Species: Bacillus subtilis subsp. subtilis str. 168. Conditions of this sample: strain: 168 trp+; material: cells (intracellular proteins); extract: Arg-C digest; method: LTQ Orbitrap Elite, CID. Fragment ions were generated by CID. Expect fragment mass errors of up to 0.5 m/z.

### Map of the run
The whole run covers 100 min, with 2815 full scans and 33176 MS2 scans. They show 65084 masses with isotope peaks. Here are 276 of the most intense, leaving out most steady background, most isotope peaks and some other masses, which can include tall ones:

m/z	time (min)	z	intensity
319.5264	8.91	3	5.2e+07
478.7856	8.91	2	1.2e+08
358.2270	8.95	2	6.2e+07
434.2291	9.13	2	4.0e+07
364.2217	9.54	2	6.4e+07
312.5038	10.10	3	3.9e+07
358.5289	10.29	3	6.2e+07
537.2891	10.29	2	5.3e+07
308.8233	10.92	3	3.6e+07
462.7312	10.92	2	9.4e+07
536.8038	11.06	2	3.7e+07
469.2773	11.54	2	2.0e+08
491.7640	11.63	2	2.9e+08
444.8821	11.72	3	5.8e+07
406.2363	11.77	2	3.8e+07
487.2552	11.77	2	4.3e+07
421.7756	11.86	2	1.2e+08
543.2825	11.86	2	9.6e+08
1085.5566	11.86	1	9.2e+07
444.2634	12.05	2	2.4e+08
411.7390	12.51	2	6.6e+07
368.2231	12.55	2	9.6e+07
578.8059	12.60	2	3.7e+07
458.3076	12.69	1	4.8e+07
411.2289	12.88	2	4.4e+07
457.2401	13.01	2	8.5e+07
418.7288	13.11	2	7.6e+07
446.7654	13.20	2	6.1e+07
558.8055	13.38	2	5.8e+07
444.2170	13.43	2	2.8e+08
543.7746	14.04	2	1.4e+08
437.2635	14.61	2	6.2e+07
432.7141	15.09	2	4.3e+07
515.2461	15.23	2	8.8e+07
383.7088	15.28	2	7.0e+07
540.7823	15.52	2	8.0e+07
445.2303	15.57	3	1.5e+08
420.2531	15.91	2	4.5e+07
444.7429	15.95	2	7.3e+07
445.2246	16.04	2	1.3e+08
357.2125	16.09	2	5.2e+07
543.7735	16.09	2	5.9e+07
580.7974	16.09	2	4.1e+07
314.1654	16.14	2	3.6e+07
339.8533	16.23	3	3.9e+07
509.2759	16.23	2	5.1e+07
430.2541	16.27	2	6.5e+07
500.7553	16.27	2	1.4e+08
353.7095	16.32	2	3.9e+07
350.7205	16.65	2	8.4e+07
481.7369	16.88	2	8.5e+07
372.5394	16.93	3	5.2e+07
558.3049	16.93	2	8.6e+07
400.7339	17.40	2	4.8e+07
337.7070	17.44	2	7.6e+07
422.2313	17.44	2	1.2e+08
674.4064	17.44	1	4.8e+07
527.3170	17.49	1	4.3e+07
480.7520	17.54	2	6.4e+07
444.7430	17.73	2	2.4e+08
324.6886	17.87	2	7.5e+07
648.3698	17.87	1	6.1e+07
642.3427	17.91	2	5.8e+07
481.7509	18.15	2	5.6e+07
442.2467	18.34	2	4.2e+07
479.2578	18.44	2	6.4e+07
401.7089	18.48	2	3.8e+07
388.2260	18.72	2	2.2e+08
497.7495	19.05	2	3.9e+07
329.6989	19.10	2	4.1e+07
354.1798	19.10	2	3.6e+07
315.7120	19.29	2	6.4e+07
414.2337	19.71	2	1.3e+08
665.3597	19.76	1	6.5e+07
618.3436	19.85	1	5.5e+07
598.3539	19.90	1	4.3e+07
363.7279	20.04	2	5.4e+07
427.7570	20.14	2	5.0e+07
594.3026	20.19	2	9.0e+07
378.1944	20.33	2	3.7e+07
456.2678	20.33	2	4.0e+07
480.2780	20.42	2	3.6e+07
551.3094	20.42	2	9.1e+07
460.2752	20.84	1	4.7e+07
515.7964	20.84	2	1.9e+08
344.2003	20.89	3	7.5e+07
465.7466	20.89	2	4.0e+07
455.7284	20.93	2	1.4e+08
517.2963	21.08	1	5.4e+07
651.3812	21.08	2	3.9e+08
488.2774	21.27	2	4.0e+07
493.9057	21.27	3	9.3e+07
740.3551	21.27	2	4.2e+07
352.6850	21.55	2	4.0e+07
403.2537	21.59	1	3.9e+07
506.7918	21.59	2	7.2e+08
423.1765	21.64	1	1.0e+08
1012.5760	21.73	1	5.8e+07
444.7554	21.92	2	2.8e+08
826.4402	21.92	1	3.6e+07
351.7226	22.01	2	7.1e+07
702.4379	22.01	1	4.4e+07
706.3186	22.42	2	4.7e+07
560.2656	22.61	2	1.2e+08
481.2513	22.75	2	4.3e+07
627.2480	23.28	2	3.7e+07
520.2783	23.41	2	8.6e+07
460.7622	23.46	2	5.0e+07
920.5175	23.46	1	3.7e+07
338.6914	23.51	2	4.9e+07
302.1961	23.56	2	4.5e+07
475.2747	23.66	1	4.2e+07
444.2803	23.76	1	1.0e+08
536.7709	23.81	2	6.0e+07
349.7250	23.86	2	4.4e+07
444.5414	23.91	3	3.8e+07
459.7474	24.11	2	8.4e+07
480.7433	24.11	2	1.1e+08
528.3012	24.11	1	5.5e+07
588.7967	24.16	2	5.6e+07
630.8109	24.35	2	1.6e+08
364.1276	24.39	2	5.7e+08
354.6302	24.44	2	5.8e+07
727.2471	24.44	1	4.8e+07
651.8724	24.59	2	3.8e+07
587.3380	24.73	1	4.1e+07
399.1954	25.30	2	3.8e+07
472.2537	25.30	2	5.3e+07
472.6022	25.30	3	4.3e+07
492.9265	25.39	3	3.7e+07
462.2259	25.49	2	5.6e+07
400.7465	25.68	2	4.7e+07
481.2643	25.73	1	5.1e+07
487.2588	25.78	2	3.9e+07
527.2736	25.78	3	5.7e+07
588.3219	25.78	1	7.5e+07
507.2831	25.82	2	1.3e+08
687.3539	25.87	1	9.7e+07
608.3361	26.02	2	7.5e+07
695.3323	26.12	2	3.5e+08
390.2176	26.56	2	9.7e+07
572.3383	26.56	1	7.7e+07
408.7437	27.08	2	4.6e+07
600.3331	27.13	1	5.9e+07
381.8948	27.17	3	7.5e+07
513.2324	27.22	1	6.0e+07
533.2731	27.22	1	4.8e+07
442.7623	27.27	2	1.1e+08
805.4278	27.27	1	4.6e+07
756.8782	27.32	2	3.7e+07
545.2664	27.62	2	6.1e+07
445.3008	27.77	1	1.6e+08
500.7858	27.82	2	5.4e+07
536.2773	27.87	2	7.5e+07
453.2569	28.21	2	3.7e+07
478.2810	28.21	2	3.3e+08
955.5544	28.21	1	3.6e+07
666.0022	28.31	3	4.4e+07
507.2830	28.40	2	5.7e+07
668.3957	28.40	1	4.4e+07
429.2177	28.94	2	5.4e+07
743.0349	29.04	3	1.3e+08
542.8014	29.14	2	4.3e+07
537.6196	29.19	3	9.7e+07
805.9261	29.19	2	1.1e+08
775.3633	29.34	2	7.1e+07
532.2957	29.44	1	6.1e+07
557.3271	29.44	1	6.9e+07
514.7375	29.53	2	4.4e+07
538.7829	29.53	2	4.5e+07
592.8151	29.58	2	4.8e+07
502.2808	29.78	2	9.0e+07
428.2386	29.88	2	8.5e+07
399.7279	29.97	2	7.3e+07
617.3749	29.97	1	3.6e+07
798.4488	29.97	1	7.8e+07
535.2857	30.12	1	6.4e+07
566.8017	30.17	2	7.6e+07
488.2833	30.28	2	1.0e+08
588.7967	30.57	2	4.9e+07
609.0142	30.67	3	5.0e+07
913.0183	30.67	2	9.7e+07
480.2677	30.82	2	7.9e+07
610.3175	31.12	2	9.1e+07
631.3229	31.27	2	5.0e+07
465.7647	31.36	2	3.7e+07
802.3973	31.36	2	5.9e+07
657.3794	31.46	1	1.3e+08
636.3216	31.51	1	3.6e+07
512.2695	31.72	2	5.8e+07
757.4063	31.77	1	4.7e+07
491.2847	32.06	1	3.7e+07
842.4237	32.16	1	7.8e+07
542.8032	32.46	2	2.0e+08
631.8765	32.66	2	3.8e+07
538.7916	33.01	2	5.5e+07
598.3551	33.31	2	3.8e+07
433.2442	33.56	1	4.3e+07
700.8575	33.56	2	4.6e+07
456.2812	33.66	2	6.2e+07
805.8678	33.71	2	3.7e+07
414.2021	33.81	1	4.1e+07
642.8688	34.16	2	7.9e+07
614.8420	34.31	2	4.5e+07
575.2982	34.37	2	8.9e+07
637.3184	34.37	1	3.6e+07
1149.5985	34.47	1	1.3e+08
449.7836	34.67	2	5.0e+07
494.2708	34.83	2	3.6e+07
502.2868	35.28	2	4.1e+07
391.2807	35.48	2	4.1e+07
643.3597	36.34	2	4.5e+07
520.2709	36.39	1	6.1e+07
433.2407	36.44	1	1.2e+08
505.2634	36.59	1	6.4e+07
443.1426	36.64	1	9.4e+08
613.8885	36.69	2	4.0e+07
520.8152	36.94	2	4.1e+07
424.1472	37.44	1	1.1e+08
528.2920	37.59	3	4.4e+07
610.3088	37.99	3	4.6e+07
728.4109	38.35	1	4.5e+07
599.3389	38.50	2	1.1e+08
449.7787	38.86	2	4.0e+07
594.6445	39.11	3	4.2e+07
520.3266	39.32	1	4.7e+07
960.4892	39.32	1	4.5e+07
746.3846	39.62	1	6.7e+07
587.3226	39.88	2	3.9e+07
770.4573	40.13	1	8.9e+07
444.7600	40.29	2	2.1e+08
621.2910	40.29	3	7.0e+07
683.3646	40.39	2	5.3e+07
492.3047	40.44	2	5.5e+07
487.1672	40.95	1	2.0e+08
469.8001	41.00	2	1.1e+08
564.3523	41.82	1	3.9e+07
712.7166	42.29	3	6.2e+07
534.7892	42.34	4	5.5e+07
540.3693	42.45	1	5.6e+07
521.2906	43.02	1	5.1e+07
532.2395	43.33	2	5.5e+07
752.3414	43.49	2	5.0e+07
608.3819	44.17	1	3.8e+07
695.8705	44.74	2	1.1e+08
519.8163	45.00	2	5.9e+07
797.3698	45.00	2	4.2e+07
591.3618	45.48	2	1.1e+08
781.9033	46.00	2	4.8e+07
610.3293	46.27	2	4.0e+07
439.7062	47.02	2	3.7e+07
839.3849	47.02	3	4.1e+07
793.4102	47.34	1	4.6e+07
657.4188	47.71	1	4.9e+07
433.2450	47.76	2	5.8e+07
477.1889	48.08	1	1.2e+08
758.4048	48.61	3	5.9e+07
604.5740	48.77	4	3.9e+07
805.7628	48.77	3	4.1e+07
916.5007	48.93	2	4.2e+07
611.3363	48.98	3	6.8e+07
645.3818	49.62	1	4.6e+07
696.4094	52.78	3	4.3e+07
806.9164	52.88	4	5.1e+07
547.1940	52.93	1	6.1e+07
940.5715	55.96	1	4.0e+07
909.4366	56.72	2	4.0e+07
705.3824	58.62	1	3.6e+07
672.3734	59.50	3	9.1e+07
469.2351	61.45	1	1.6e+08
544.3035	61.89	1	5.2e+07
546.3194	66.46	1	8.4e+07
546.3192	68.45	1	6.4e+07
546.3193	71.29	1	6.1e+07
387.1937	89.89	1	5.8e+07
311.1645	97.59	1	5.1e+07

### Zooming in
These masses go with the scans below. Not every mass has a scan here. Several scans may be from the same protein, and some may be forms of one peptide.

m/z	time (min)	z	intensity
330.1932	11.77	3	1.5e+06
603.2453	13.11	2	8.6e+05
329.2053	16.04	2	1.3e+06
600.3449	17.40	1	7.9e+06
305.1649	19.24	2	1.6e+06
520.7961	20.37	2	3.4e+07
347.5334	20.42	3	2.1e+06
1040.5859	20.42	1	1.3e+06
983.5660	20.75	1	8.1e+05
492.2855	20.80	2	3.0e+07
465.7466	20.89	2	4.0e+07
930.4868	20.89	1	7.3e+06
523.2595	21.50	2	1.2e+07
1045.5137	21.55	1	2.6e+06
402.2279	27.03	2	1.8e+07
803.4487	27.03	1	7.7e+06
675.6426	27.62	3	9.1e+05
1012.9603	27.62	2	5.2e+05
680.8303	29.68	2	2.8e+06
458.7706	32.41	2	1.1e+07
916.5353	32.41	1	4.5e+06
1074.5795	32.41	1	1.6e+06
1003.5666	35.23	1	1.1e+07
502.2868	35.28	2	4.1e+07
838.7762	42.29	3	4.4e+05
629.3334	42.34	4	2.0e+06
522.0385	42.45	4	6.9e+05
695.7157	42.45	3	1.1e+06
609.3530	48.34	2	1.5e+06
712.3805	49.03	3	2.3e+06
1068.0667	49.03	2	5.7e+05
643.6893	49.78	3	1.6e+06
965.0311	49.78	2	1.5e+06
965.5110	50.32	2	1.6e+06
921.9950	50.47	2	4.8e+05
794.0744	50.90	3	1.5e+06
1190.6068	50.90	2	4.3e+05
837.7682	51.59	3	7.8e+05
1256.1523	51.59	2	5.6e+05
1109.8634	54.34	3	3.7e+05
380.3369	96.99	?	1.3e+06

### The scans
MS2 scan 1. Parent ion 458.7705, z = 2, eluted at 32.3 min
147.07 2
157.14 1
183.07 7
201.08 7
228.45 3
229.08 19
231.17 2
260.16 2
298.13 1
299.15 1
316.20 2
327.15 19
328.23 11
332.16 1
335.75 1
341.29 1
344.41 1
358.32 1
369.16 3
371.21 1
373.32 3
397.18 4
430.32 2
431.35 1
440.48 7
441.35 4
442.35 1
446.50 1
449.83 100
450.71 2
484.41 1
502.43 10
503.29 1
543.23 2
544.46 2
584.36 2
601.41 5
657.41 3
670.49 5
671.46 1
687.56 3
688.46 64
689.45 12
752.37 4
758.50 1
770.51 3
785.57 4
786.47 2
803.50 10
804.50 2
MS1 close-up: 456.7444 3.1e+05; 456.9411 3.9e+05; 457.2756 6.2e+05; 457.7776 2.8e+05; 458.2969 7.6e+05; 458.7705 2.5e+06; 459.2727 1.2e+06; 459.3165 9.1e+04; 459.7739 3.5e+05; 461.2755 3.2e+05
Peptide candidates:
- LDSVELIK, 0.99
Protein: General stress protein Ctc (ctc, P14194)
What each peak is: precursor-H2O(2+) 449.83, y6 688.46, b2 229.08, y6 isotope 689.45, y7 803.50, y4 502.43, a2 201.08, y6-H2O 670.49, y5 601.41, y7-H2O 785.57, b4-H2O 397.18, b7-H2O 752.37, b6 657.41, b7 770.51, y3 373.32, y2 260.16, y7 isotope 804.50, y5-NH3 584.36, y1 147.07, y4 isotope 503.29

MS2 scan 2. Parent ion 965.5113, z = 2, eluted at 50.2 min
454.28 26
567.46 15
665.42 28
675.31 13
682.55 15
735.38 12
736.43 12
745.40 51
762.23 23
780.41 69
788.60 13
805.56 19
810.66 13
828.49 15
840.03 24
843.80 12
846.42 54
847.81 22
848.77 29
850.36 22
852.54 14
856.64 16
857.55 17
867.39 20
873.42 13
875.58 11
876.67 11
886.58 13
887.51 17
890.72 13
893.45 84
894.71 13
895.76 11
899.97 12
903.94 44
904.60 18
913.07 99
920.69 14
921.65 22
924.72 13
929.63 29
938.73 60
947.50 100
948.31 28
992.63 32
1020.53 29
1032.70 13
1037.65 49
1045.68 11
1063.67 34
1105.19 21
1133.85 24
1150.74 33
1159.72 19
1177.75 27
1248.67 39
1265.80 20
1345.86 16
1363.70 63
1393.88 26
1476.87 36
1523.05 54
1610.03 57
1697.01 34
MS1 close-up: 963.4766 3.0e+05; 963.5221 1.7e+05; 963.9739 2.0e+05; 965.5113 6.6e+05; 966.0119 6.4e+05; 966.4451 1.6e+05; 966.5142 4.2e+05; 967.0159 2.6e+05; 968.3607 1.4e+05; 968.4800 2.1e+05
Peptide candidates:
- LLNIIDANAVLDKESSQS, 0.99
Protein: Chemotaxis protein CheW (cheW, P39802)
What each peak is: b17(2+) 913.07, y8 893.45, y7 780.41, y13 1363.70, b9 938.73, b15 1610.03, b14 1523.05, b10 1037.65, y12 1248.67, y14 1476.87, b16 1697.01, y10 1063.67, b11 1150.74, y9 992.63, y6 665.42, y11 1177.75, b13 1393.88, b4 454.28, b11-NH3 1133.85, b14(2+) 762.23, b9-NH3 921.65, b12 1265.80, b15(2+) 805.56, b6 682.55, b5 567.46, y16(2+) 852.54, b9-H2O 920.69, b7-NH3 736.43, y8-H2O 875.58

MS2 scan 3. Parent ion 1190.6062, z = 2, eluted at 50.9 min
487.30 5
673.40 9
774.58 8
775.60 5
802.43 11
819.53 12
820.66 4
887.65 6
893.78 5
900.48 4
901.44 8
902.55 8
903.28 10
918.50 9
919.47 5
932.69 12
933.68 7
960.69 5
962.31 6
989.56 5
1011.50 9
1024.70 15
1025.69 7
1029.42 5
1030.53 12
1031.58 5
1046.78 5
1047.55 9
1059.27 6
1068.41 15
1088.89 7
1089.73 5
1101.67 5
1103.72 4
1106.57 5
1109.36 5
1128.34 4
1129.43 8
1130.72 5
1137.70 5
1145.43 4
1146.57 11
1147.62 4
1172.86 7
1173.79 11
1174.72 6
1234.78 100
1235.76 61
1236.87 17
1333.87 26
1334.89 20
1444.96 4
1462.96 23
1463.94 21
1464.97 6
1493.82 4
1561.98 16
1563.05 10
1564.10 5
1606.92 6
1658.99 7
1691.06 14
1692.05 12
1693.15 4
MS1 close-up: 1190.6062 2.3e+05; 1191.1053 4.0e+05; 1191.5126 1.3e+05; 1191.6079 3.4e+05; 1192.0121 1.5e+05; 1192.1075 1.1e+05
Peptide candidates:
- NMSEDIEVEVPIHLTGEAIGVK, 0.99
Protein: General stress protein Ctc (ctc, P14194)
What each peak is: y12 1234.78, y12 isotope 1235.76, y13 1333.87, y14 1462.96, y14 isotope 1463.94, y13 isotope 1334.89, y15 1561.98, y10 1024.70, y20(2+) or b20(2+) 1068.41, y16 1691.06, y16 isotope 1692.05, b7 819.53, b9-NH3 1030.53, b7-NH3 802.43, b10 1146.57, y15 isotope 1563.05, b8 918.50, b6-NH3 or y7 673.40, b9 1047.55, y17(2+) 902.55, b8-NH3 901.44, y8 774.58, b10-NH3 1129.43, y10 isotope 1025.69, y9 887.65, b14 1606.92, y5 487.30, b9-NH3 isotope 1031.58, y8 isotope 775.60, b9-H2O 1029.42, y11 1137.70, b8 isotope 919.47, y14-H2O 1444.96, b8-H2O 900.48, b13 1493.82, b7 isotope 820.66, b10 isotope 1147.62

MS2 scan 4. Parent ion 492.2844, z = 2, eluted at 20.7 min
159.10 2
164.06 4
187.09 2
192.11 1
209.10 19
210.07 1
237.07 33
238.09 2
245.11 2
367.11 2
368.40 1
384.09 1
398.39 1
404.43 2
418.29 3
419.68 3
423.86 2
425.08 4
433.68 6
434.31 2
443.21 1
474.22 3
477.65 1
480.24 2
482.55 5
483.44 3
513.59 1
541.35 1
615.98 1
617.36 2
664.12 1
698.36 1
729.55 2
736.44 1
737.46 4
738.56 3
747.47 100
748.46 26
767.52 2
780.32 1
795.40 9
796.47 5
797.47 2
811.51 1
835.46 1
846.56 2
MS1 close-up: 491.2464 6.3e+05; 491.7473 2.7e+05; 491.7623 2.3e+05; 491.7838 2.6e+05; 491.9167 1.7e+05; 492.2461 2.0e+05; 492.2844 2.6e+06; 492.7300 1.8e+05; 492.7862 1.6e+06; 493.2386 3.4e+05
Peptide candidates:
- HVPGIIYGK, 0.99
Protein: General stress protein Ctc (ctc, P14194)
What each peak is: y7 747.47, b2 237.07, y7 isotope 748.46, a2 209.10, y4 480.24, y8 846.56, y8(2+) 423.86

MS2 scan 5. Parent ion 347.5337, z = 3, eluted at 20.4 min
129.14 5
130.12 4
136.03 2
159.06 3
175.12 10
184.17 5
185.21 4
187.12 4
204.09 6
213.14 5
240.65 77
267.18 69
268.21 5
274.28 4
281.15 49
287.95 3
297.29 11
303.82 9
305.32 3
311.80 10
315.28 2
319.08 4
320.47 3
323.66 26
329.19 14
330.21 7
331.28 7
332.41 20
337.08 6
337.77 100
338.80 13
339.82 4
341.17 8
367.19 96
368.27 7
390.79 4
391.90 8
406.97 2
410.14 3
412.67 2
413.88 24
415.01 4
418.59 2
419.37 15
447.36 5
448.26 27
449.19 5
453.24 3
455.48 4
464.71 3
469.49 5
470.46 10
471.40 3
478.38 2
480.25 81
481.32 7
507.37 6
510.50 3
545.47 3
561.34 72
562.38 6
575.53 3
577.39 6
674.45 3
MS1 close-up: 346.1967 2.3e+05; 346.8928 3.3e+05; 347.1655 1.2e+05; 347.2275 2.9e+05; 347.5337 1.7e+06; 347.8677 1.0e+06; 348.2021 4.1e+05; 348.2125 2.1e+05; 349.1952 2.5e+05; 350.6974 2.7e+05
Peptide candidates:
- GHVPGIIYGK, 0.99
Protein: General stress protein Ctc (ctc, P14194)
What each peak is: b7(2+) 337.77, y3 367.19, y4 480.25, y4(2+) 240.65, b6 561.34, b6(2+) 281.15, b5 448.26, b8(2+) 419.37, y5(2+) 297.29, y3 isotope 368.27, y4 isotope 481.32, b6 isotope 562.38, y2 204.09, b5 isotope 449.19, b7 674.45, imm(Y) 136.03

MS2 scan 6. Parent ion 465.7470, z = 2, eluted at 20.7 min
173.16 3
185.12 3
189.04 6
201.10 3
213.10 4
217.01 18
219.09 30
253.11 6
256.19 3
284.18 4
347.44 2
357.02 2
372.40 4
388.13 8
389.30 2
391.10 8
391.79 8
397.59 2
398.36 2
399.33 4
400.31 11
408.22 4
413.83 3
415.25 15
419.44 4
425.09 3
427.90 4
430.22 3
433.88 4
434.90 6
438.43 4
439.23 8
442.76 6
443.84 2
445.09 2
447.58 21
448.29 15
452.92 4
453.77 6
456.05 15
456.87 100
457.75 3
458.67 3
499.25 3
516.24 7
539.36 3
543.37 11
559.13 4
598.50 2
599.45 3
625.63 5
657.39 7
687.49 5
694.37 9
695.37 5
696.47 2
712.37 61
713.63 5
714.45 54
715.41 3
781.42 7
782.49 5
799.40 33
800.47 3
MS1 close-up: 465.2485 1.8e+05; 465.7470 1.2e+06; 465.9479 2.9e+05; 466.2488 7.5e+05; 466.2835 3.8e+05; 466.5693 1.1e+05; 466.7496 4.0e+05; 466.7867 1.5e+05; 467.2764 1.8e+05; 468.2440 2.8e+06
Peptide candidates:
- DTGNKPVSL, 0.99
Protein: General stress protein Ctc (ctc, P14194)
What each peak is: precursor-H2O(2+) 456.87, b7 712.37, y7 714.45, b8 799.40, y2 219.09, b2 217.01, y4 415.25, y5 543.37, b8(2+) 400.31, b7-H2O 694.37, b4 388.13, b8-H2O 781.42, y6 657.39, b5 516.24, a2 189.04, b5-NH3 499.25, y7 isotope 715.41, y2-H2O 201.10, b3-H2O 256.19, b8 isotope 800.47, b4 isotope 389.30

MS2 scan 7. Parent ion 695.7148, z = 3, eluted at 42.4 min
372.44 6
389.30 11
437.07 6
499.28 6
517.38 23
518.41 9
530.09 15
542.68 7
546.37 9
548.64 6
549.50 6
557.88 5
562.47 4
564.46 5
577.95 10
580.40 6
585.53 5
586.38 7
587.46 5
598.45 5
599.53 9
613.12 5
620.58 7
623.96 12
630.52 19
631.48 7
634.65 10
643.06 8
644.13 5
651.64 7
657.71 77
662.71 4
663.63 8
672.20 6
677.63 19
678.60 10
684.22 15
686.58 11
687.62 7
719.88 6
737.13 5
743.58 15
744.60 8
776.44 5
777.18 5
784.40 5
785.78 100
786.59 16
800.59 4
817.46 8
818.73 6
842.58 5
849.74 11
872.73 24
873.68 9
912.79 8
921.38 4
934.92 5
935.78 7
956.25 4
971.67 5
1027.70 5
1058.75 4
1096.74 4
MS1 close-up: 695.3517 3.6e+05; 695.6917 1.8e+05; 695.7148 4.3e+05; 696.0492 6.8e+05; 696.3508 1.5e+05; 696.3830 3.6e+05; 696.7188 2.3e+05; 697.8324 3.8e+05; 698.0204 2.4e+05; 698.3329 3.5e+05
Peptide candidates:
- DTGNKPVSLDSVELIKTLR, 0.90
Protein: General stress protein Ctc (ctc, P14194)
What each peak is: y14(2+) 785.78, y18(3+) 657.71, y7 872.73, y4 517.38, y5 630.52, y6 743.58, y9(2+) 530.09, y17(3+) 623.96, y15(2+) 849.74, y3 389.30, y7 isotope 873.68, y4 isotope 518.41, y6 isotope 744.60, y5 isotope 631.48, b10 1027.70, b11(2+) 557.88, y13(2+) 737.13, y8 971.67, y9 1058.75, b18(2+) 956.25

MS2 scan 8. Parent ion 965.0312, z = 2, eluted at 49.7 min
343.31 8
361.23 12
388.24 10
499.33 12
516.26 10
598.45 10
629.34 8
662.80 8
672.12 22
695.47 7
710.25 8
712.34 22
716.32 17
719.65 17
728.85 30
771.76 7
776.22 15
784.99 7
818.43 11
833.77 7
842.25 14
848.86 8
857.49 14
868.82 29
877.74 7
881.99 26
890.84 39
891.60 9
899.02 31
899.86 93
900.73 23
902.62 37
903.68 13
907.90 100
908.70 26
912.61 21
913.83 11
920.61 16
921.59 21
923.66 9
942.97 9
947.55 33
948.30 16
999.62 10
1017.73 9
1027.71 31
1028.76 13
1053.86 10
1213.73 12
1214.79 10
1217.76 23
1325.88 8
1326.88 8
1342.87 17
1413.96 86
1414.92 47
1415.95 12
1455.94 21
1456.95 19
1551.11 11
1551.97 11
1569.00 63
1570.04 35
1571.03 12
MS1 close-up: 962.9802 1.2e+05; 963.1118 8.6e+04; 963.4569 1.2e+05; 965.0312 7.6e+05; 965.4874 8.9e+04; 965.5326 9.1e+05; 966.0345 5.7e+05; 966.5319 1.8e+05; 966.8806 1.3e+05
Compared with scan 7, this peptide measures about 156.07 Da lighter. Shared peaks include that scan's b10. Shifted by that mass: scan 7's y4 to 361.23 (y3 here), y7 to 716.32 (y6 here), y9 to 902.62 (y8 here).
Peptide candidates:
- DTGNKPVSLDSVELIKTL, 0.99
Protein: General stress protein Ctc (ctc, P14194)
What each peak is: y17(2+) 907.90, b17(2+) 899.86, y13 1413.96, b15 1569.00, y13 isotope 1414.92, y8 902.62, b15 isotope 1570.04, b10 1027.71, y11 1217.76, b7 712.34, b13(2+) 672.12, b14 1455.94, b9 912.61, b14 isotope 1456.95, y6 716.32, b13 1342.87, y8 isotope 903.68, b10 isotope 1028.76, b12 1213.73, y3 361.23, b5-NH3 499.33, b15-NH3 1551.97, b12 isotope 1214.79, b4 388.24, b5 516.26, y9-H2O or a10 999.62, y9 1017.73, y3-H2O 343.31, b13-NH3 1325.88, b13-NH3 isotope 1326.88, b7-NH3 695.47, b15(2+) 784.99

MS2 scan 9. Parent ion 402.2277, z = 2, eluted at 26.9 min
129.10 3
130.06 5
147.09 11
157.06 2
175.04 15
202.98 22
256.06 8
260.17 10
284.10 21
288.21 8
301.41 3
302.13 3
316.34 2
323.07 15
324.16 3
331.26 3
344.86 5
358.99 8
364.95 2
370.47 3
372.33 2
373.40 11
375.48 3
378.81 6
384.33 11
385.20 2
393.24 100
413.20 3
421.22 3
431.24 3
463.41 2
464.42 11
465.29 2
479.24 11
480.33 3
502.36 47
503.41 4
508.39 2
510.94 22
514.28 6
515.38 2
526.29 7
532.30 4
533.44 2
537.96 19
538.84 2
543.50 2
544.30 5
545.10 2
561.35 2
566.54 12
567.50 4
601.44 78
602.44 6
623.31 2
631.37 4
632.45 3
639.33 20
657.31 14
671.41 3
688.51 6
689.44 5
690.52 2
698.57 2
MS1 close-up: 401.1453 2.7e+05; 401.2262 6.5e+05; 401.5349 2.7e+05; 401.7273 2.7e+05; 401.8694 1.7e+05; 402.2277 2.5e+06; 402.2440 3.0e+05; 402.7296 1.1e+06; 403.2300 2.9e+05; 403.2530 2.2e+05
Relative to scan 1, the neutral mass is about 113.09 Da lighter. Shared peaks include scan 1's y1, y2, y3, y4, y5 and y6. Moved by the same mass: that scan's b6 to 544.30 (b5 here), b7 to 657.31 (b6 here).
Peptide candidates:
- DSVELIK, 0.99
Protein: General stress protein Ctc (ctc, P14194)
What each peak is: precursor-H2O(2+) 393.24, y5 601.44, y4 502.36, b2 202.98, b3-H2O 284.10, b6-H2O 639.33, a2 175.04, b6 657.31, y1 147.09, y3 373.40, y2 260.17, b5-H2O 526.29, y5 isotope 602.44, y6 688.51, y1-NH3 130.06, b5 544.30, y4 isotope 503.41, y6-NH3 671.41, b4 431.24, b3 302.13, y1-H2O 129.10, b4-H2O 413.20

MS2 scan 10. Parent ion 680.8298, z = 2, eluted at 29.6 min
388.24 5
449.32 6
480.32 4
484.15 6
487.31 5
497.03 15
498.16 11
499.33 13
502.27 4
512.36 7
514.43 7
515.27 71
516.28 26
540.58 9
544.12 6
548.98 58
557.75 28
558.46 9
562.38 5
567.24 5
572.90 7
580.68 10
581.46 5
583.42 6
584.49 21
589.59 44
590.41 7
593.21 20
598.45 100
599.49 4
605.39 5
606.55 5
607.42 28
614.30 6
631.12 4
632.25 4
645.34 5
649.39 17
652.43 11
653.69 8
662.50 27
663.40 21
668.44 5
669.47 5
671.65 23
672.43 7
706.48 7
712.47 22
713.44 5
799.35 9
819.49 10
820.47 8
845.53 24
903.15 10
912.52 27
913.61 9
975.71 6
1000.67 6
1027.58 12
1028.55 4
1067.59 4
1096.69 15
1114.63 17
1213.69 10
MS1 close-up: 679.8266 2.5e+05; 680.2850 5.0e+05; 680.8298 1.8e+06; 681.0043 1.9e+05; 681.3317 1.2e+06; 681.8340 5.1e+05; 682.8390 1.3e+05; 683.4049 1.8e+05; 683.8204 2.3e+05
Against scan 6, the neutral mass is about 430.17 Da heavier. Recurring here: scan 6's b4, b5, b7 and b8. Shifted by that mass: scan 6's y2 to 649.39 (y6 here), y4 to 845.53 (y8 here).
Peptide candidates:
- DTGNKPVSLDSVE, 0.99
Protein: General stress protein Ctc (ctc, P14194)
What each peak is: b12-H2O(2+) 598.45, b11-H2O(2+) 548.98, b12(2+) 607.42, b9 912.52, b5 516.28, y8 845.53, b7 712.47, b11 1114.63, y6 649.39, b11-H2O 1096.69, b5-NH3 499.33, b10 1027.58, b12 1213.69, b8 799.35, b9 isotope 913.61, y11(2+) 572.90, y4 449.32, b7 isotope 713.44, b4 388.24, y5 562.38, y9(2+) 487.31, b10 isotope 1028.55

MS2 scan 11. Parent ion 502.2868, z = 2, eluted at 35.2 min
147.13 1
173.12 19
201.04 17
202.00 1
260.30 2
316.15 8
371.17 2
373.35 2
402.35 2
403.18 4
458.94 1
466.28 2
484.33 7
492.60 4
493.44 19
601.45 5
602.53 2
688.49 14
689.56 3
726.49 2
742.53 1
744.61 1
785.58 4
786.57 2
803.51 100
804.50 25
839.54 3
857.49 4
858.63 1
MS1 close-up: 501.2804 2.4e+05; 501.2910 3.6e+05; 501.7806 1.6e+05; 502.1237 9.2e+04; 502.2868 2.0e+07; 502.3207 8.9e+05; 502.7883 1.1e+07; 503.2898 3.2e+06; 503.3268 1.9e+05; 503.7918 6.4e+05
Compared with scan 1, the neutral mass is about 87.03 Da heavier. Recurring here: that scan's y1, y2, y3, y5, y6 and y7. Moved by the same mass: scan 1's b2 to 316.15 (b3 here), b7 to 857.49 (b8 here).
Peptide candidates:
- SLDSVELIK, 0.99
Protein: General stress protein Ctc (ctc, P14194)
What each peak is: y7 803.51, y7 isotope 804.50, a2 173.12, precursor-H2O(2+) 493.44, b2 201.04, y6 688.49, b3 316.15, y5 601.45, y7-H2O 785.58, b8 857.49, b4 403.18, y6 isotope 689.56, b8-H2O 839.54, y3 373.35, y7(2+) 402.35, y5 isotope 602.53, y2 260.30, y1 147.13, b8 isotope 858.63

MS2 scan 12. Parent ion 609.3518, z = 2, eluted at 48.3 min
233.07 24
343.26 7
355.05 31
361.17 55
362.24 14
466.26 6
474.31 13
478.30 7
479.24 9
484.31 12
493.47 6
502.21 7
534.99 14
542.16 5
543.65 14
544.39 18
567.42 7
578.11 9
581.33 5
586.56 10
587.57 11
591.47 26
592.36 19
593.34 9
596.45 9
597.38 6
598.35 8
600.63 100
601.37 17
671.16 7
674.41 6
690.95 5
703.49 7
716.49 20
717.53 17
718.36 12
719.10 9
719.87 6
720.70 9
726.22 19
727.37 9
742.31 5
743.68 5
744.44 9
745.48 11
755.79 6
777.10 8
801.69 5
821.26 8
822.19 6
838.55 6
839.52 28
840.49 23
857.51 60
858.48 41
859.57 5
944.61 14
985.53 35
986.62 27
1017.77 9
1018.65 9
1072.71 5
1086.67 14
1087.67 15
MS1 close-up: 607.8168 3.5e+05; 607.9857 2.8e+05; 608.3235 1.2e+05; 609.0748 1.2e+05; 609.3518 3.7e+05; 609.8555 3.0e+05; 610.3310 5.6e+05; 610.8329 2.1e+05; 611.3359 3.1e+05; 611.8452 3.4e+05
Relative to scan 11, the neutral mass is about 214.13 Da heavier. Recurring here: scan 11's b8. Shifted by that mass: scan 11's y1 to 361.17 (y3 here), y2 to 474.31 (y4 here), y3 to 587.57 (y5 here), y7 to 1017.77 (y9 here).
Peptide candidates:
- SLDSVELIKTL, 0.99
Protein: General stress protein Ctc (ctc, P14194)
What each peak is: precursor-H2O(2+) 600.63, b8 857.51, y3 361.17, b8 isotope 858.48, b9 985.53, b8-H2O 839.52, b9 isotope 986.62, y2 233.07, y6 716.49, b7-H2O 726.22, y3 isotope 362.24, b10 1086.67, y4 474.31, b5-H2O 484.31, y5 587.57, b7 744.44, y9 1017.77, b7-H2O isotope 727.37, y3-H2O 343.26, b5 502.21

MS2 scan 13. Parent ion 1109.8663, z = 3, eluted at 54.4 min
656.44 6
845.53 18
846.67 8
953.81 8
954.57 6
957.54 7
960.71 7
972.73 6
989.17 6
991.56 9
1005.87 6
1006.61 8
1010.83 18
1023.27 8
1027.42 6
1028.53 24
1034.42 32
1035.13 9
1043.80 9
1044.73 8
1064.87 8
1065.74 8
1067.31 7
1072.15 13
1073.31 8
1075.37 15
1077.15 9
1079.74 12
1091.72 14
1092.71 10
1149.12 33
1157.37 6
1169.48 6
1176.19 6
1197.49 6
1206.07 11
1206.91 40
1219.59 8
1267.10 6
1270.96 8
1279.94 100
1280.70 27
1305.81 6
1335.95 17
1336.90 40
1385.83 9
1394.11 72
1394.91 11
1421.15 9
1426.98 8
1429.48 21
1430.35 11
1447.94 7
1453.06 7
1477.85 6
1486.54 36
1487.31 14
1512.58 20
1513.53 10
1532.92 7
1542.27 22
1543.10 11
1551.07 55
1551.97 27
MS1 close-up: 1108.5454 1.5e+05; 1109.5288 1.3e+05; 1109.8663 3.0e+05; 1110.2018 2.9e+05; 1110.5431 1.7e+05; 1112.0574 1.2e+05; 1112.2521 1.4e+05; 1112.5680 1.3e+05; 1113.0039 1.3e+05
Peptide candidates:
- IIENADIFDFELSQ[+0.9840]EDMDKIDALNKDER, 0.85
Protein: Glyoxal reductase (yvgN, O32210)
What each peak is: y21(2+) 1279.94, y23(2+) 1394.11, y26(2+) 1551.07, y20(2+) 1206.91, y22(2+) 1336.90, y25(2+) 1486.54, y19(2+) 1149.12, y26(3+) 1034.42, y26-H2O(2+) 1542.27, b26(2+) 1512.58, y17(2+) 1010.83, y7 845.53, y18(2+) 1075.37, y25(3+) 991.56, b17(2+) 1006.61, y25-H2O(2+) 1477.85, b6 656.44

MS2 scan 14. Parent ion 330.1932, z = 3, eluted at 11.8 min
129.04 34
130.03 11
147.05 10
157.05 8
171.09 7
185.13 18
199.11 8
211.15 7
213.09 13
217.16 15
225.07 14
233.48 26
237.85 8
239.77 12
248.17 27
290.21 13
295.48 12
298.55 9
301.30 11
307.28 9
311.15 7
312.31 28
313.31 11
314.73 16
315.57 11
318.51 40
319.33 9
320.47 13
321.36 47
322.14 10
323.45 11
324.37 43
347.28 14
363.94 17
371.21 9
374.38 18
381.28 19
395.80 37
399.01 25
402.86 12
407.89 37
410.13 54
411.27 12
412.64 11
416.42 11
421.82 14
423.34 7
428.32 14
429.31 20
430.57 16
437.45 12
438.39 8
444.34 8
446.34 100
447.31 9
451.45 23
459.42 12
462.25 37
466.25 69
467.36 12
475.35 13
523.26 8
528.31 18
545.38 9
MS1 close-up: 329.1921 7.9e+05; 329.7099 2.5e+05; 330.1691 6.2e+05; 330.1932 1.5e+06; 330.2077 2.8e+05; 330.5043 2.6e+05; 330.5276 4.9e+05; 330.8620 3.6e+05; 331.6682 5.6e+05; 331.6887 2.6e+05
Peptide candidates:
- PTSLKDTVK, 0.98
Protein: Glyoxal reductase (yvgN, O32210)
What each peak is: y8(2+) 446.34, precursor-H2O(3+) 324.37, y7(2+) 395.80, y4 462.25, y1-H2O 129.04, b8(2+) 421.82, y3 347.28, y1 147.05, b2 199.11, a2 171.09

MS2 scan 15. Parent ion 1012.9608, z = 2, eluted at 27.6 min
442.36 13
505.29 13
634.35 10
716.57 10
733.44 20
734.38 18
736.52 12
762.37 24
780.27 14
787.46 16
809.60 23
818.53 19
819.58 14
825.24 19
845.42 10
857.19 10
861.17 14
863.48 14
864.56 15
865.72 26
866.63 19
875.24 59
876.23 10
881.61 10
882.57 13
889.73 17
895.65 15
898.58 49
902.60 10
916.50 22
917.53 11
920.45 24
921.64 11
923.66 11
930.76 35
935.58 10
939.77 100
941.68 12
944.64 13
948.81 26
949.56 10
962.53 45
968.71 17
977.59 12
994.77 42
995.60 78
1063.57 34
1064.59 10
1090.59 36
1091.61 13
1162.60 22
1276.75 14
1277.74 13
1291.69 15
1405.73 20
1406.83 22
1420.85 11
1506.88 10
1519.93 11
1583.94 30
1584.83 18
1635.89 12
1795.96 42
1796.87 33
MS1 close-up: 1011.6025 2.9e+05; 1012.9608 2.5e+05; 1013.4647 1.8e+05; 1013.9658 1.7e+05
Peptide candidates:
- KTPDYEEVKGEETELEE, 0.99
Protein: Uncharacterized protein YddJ (yddJ, P96647)
What each peak is: b16(2+) 939.77, b15(2+) 875.24, y15(2+) 898.58, b8 962.53, y15 1795.96, b9 1090.59, y9 1063.57, y15 isotope 1796.87, y10 1162.60, b12 isotope 1406.83, b12 1405.73, b14(2+) 818.53, b6 734.38, y11 1291.69, b7 863.48, b11 1276.75, b4 442.36, b11 isotope 1277.74, b9 isotope 1091.61, b14 1635.89, y12 1420.85, y8 935.58, y9 isotope 1064.59, b7-H2O 845.42, b13 1506.88

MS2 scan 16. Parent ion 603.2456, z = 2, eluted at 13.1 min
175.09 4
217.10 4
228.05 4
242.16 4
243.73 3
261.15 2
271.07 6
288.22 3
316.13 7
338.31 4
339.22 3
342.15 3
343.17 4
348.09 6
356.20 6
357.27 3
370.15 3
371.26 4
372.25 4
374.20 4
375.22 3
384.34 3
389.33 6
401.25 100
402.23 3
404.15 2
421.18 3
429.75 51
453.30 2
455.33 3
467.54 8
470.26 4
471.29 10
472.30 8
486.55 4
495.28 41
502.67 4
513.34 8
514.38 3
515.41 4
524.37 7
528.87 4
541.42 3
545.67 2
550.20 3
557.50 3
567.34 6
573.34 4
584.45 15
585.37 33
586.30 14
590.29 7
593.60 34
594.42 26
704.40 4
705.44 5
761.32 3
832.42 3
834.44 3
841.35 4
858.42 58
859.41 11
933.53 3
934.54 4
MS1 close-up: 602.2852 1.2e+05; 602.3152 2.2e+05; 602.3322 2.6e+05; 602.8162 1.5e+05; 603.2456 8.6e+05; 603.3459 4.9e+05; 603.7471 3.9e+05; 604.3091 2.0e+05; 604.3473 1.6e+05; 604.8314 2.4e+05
Peptide candidates:
- TDMPGNGENDR, 0.99
Protein: Uncharacterized protein YddJ (yddJ, P96647)
What each peak is: y8 858.42, y8(2+) 429.75, y9(2+) 495.28, y8 isotope 859.41, y5 590.29, b3 348.09, y5-NH3 573.34, y6 704.40, y1 175.09, b2 217.10, y8-NH3 841.35, y7 761.32, y3 404.15

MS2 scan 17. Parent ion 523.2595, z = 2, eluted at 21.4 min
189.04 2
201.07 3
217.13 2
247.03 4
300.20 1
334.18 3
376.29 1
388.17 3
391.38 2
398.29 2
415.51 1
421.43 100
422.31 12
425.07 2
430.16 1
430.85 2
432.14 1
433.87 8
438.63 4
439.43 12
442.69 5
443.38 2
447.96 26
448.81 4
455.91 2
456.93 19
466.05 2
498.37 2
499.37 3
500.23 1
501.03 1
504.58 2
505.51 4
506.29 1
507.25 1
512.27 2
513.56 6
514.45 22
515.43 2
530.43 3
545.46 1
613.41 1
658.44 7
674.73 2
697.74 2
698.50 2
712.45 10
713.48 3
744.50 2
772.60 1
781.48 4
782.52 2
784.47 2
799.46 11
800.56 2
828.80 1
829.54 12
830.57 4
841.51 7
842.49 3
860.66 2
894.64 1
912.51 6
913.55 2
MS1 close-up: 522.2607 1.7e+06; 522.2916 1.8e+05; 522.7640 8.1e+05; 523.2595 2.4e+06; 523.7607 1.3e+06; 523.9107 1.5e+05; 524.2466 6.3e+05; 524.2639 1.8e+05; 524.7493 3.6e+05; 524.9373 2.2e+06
Relative to scan 6, the neutral mass is about 115.02 Da heavier. Shared peaks include scan 6's b2, b4, b7 and b8. Moved by the same mass: that scan's y2 to 334.18 (y3 here), y4 to 530.43 (y5 here), y5 to 658.44 (y6 here), y7 to 829.54 (y8 here).
Peptide candidates:
- DTGNKPVSLD, 0.99
Protein: General stress protein Ctc (ctc, P14194)
What each peak is: b9-H2O(2+) 447.96, precursor-H2O(2+) 514.45, b9(2+) or y9-H2O(2+) 456.93, y8 829.54, b8 799.46, b7 712.45, y6 658.44, y8 isotope 830.57, y2 247.03, b8-H2O 781.48, y3 334.18, b4 388.17, b5-NH3 499.37, b7 isotope 713.48, y5 530.43, b8 isotope 800.56, b2 217.13, y5-H2O 512.27, b8-H2O isotope 782.52, b5-NH3 isotope 500.23

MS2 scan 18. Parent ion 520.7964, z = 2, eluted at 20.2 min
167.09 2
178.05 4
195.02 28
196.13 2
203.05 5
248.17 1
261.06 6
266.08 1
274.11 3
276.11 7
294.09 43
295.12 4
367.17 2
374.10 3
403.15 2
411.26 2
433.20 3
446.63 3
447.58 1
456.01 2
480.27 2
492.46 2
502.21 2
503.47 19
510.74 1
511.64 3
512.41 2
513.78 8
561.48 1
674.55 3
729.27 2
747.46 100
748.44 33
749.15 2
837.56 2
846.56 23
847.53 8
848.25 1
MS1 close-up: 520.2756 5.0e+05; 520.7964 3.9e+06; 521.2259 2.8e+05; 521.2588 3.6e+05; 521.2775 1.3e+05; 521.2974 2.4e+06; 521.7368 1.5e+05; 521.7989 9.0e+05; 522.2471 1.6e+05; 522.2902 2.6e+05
Same neutral mass as scan 5, at another charge and at about the same time. Shared peaks include scan 5's b7, y3 and y4.
Peptide candidates:
- GHVPGIIYGK, 0.99
Protein: General stress protein Ctc (ctc, P14194)
What each peak is: y7 747.46, b3 294.09, y7 isotope 748.44, b2 195.02, y8 846.56, y8 isotope 847.53, b3-H2O 276.11, b7 674.55, y4 480.27, y3 367.17, a2 167.09, b8 837.56

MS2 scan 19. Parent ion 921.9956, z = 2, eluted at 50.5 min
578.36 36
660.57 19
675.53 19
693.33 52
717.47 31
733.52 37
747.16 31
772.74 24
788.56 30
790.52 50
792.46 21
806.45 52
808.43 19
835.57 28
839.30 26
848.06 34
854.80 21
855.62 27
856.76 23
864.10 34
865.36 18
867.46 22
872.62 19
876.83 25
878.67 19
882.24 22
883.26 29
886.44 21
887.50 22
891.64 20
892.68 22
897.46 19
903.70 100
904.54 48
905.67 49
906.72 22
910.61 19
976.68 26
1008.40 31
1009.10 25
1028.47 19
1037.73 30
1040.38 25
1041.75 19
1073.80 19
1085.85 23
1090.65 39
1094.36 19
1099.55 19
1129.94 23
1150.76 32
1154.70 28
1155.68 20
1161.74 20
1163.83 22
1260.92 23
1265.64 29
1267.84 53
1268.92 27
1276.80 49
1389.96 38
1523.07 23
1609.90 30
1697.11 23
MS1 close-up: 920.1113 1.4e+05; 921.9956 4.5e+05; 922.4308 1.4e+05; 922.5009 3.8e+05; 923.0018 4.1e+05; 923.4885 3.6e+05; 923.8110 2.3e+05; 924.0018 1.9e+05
Against scan 2, this peptide measures about 87.03 Da lighter. Recurring here: scan 2's b10, b11, b12, b14, b15 and b16. Moved by the same mass: that scan's y6 to 578.36 (y5 here), y7 to 693.33 (y6 here), y8 to 806.45 (y7 here), y9 to 905.67 (y8 here), y10 to 976.68 (y9 here).
Peptide candidates:
- LLNIIDANAVLDKESSQ, 0.99
Protein: Chemotaxis protein CheW (cheW, P39802)
What each peak is: y7 806.45, y6 693.33, y12 1276.80, y8 905.67, y10 1090.65, y13 1389.96, y5 578.36, b11 1150.76, b15 1609.90, b10 1037.73, b12 1265.64, y9 976.68, b14 1523.07, b16 1697.11, y8 isotope 906.72, y8-H2O 887.50, b8 867.46, y11 1161.74

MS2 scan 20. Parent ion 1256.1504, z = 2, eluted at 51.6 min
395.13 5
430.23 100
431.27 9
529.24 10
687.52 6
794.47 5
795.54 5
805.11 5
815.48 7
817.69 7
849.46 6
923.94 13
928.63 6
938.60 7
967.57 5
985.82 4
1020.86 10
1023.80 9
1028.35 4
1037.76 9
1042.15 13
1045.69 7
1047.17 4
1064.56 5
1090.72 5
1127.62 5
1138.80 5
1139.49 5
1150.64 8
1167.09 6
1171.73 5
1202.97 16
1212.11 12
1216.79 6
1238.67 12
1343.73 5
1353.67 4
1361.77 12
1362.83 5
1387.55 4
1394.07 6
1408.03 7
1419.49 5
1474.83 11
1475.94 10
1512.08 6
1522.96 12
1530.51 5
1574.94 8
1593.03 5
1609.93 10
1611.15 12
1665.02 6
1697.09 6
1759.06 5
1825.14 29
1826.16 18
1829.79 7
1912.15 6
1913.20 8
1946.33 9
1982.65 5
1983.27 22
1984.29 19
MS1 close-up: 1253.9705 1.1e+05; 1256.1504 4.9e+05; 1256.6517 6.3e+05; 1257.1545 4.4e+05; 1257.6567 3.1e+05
Against scan 2, the neutral mass is about 581.28 Da heavier. The peaks in common include scan 2's b9, b10, b11, b13, b14, b15 and b16. Shifted by that mass: scan 2's y7 to 1361.77 (y13 here), y8 to 1474.83 (y14 here), y11 to 1759.06 (y17 here).
Peptide candidates:
- LLNIIDANAVLDKESSQSAVPDQA, 0.99
Protein: Chemotaxis protein CheW (cheW, P39802)
What each peak is: y4 430.23, b17 1825.14, b19 1983.27, b19 isotope 1984.29, b17 isotope 1826.16, b14 1522.96, b23(2+) 1212.11, y13 1361.77, y14 1474.83, y5 529.24, y14 isotope 1475.94, b10-NH3 or y20-H2O(2+) 1020.86, b15 1609.93, b10 1037.76, y4 isotope 431.27, b11 1150.64, b18 isotope 1913.20, b9 938.60, y8 815.48, b8-H2O 849.46, b13 1394.07, b18 1912.15, b16 1697.09, y7 687.52, y17 1759.06, y13-H2O 1343.73, y13 isotope 1362.83, b15-NH3 1593.03

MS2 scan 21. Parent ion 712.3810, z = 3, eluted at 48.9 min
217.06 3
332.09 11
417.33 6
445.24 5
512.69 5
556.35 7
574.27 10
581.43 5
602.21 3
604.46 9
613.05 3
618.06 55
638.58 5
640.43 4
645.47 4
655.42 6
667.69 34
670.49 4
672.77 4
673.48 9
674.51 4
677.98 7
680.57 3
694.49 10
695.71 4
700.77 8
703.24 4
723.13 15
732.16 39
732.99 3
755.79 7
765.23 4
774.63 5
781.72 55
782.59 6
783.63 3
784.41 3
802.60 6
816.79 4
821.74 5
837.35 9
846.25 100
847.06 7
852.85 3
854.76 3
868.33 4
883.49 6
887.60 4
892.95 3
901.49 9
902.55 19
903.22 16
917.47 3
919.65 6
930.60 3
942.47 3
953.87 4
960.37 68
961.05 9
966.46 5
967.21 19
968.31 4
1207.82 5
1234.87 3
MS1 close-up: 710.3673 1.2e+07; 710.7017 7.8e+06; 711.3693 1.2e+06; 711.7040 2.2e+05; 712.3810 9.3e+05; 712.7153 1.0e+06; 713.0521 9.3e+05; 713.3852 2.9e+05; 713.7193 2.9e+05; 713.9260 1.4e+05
Relative to scan 3, the neutral mass is about 245.08 Da lighter. The peaks in common include scan 3's y8, y9, y12 and y17(2+). Shifted by that mass: that scan's b7 to 574.27 (b5 here), b9 to 802.60 (b7 here), b10 to 901.49 (b8 here).
Peptide candidates:
- SEDIEVEVPIHLTGEAIGVK, 0.99
Protein: General stress protein Ctc (ctc, P14194)
What each peak is: y16(2+) 846.25, y18(2+) 960.37, y15(2+) 781.72, y12(2+) 618.06, y14(2+) or b13(2+) 732.16, y13(2+) 667.69, y17(2+) 902.55, b13-H2O(2+) or y14-H2O(2+) 723.13, b3 332.09, b5 574.27, y7 673.48, y16-H2O(2+) or y16-NH3(2+) 837.35, b8 901.49, b7 802.60, b8-H2O 883.49, b4 445.24, y8 774.63, y7 isotope 674.51, y9 887.60, y12 1234.87, b2 217.06

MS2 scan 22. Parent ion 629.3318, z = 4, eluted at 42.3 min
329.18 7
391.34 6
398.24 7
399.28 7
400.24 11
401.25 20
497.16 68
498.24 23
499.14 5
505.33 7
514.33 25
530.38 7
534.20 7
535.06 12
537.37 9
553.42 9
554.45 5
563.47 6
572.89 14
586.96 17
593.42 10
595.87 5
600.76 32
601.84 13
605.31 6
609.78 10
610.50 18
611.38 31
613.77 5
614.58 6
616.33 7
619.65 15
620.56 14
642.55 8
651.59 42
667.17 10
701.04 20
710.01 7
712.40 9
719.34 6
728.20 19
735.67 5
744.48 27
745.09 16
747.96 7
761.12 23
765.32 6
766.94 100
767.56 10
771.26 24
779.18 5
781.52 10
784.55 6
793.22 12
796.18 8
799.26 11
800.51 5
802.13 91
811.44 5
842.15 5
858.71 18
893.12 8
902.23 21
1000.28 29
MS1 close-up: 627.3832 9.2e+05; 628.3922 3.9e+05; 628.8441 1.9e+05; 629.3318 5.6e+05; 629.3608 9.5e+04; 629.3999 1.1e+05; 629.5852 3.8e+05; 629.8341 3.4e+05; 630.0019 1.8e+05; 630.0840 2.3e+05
Against scan 7, this peptide measures about 429.18 Da heavier. Shifted by that mass, divided by the ion's charge: that scan's y9(2+) to 744.48 (y13(2+) here), y14(2+) to 1000.28 (y18(2+) here), y17(3+) to 766.94 (y21(3+) here).
Peptide candidates:
- DTGNKPVSLDSVELIKTLRDEGK, 0.90
Protein: General stress protein Ctc (ctc, P14194)
What each peak is: y21(3+) 766.94, y14(2+) 802.13, y11(2+) 651.59, y18(2+) 1000.28, y13(2+) 744.48, b10(2+) 514.33, b21(3+) or a8 771.26, y16(2+) 902.23, y12(2+) 701.04, b20(3+) or b14(2+) 728.20, y15(2+) 858.71, y10(2+) 586.96, y15(3+) 572.89, b8(2+) 400.24, b8 799.26, y18(3+) 667.17, b7 712.40, y11-H2O(2+) 642.55, y9(2+) 530.38

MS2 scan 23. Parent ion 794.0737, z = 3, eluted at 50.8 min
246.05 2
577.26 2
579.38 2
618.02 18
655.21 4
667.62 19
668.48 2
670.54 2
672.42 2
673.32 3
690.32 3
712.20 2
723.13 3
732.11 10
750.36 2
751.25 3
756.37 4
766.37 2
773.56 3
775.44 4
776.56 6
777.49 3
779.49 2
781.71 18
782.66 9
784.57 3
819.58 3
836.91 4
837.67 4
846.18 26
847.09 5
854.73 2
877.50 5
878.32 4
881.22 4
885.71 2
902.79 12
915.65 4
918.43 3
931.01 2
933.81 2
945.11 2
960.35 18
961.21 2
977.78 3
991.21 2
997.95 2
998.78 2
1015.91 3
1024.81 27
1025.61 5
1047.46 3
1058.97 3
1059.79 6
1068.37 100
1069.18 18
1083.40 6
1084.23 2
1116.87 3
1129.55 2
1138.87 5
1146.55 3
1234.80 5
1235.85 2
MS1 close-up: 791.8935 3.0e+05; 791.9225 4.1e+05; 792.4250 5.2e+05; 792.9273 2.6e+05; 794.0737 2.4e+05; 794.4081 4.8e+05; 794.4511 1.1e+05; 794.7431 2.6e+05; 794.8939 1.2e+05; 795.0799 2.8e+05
The same neutral mass as scan 3, in a different charge state and at about the same time. Shared peaks include that scan's b8, b9, b10, y12 and y17(2+).
Peptide candidates:
- NMSEDIEVEVPIHLTGEAIGVK, 0.99
Protein: General stress protein Ctc (ctc, P14194)
What each peak is: y20(2+) or b20(2+) 1068.37, y19(2+) or y10 1024.81, y16(2+) 846.18, y13(2+) 667.62, y15(2+) 781.71, y18(2+) 960.35, y12(2+) 618.02, y17(2+) 902.79, y14(2+) 732.11, y12 1234.80, b6 690.32, b8 918.43, b10 1146.55, b9 1047.46, b10-NH3 1129.55, y12 isotope 1235.85, b5 577.26

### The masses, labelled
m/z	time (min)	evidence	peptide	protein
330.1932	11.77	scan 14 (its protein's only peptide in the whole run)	PTSLKDTVK	yvgN (rests on one peptide)
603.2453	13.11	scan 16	TDMPGNGENDR	yddJ
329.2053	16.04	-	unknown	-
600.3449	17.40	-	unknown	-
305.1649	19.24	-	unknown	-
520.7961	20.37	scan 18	GHVPGIIYGK	ctc
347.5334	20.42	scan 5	GHVPGIIYGK	ctc
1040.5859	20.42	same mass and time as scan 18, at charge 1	GHVPGIIYGK	ctc
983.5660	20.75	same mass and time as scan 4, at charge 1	HVPGIIYGK	ctc
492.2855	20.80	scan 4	HVPGIIYGK	ctc
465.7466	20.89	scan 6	DTGNKPVSL	ctc
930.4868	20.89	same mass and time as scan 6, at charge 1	DTGNKPVSL	ctc
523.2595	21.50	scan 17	DTGNKPVSLD	ctc
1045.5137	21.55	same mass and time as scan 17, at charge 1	DTGNKPVSLD	ctc
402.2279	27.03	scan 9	DSVELIK	ctc
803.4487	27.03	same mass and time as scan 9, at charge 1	DSVELIK	ctc
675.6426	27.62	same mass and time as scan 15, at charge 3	KTPDYEEVKGEETELEE	yddJ
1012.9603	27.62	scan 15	KTPDYEEVKGEETELEE	yddJ
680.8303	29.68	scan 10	DTGNKPVSLDSVE	ctc
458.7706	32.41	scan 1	LDSVELIK	ctc
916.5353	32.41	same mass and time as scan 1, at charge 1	LDSVELIK	ctc
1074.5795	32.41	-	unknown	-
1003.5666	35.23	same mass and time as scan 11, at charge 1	SLDSVELIK	ctc
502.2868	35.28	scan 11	SLDSVELIK	ctc
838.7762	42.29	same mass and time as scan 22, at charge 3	DTGNKPVSLDSVELIKTLRDEGK	ctc
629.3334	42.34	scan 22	DTGNKPVSLDSVELIKTLRDEGK	ctc
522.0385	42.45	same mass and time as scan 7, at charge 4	DTGNKPVSLDSVELIKTLR	ctc
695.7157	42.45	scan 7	DTGNKPVSLDSVELIKTLR	ctc
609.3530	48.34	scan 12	SLDSVELIKTL	ctc
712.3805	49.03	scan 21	SEDIEVEVPIHLTGEAIGVK	ctc
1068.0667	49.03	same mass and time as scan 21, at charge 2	SEDIEVEVPIHLTGEAIGVK	ctc
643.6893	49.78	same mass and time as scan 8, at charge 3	DTGNKPVSLDSVELIKTL	ctc
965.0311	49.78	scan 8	DTGNKPVSLDSVELIKTL	ctc
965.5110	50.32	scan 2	LLNIIDANAVLDKESSQS	cheW
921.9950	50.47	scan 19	LLNIIDANAVLDKESSQ	cheW
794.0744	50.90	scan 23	NMSEDIEVEVPIHLTGEAIGVK	ctc
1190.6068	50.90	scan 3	NMSEDIEVEVPIHLTGEAIGVK	ctc
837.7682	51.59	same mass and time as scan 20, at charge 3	LLNIIDANAVLDKESSQSAVPDQA	cheW
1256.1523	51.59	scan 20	LLNIIDANAVLDKESSQSAVPDQA	cheW
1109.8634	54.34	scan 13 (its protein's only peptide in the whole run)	IIENADIFDFELSQ[+0.9840]EDMDKIDALNKDER	yvgN (rests on one peptide)
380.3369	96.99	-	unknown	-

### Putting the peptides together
- Scans 1, 3, 4, 5, 6, 7, 8, 9, 10, 11, 12, 17, 18, 21, 22 and 23: 14 peptides of General stress protein Ctc (ctc, P14194). These scans cover residues 24-56 and 94-115 of its 204 residues.
- Scans 2, 19 and 20: 3 peptides of Chemotaxis protein CheW (cheW, P39802). These scans cover residues 133-156 of its 156 residues.
- Scans 13 and 14: 2 peptides of Glyoxal reductase (yvgN, O32210). These scans cover residues 2-10 and 239-266 of its 276 residues.
- Scans 15 and 16: 2 peptides of Uncharacterized protein YddJ (yddJ, P96647). These scans cover residues 94-104 and 110-126 of its 126 residues.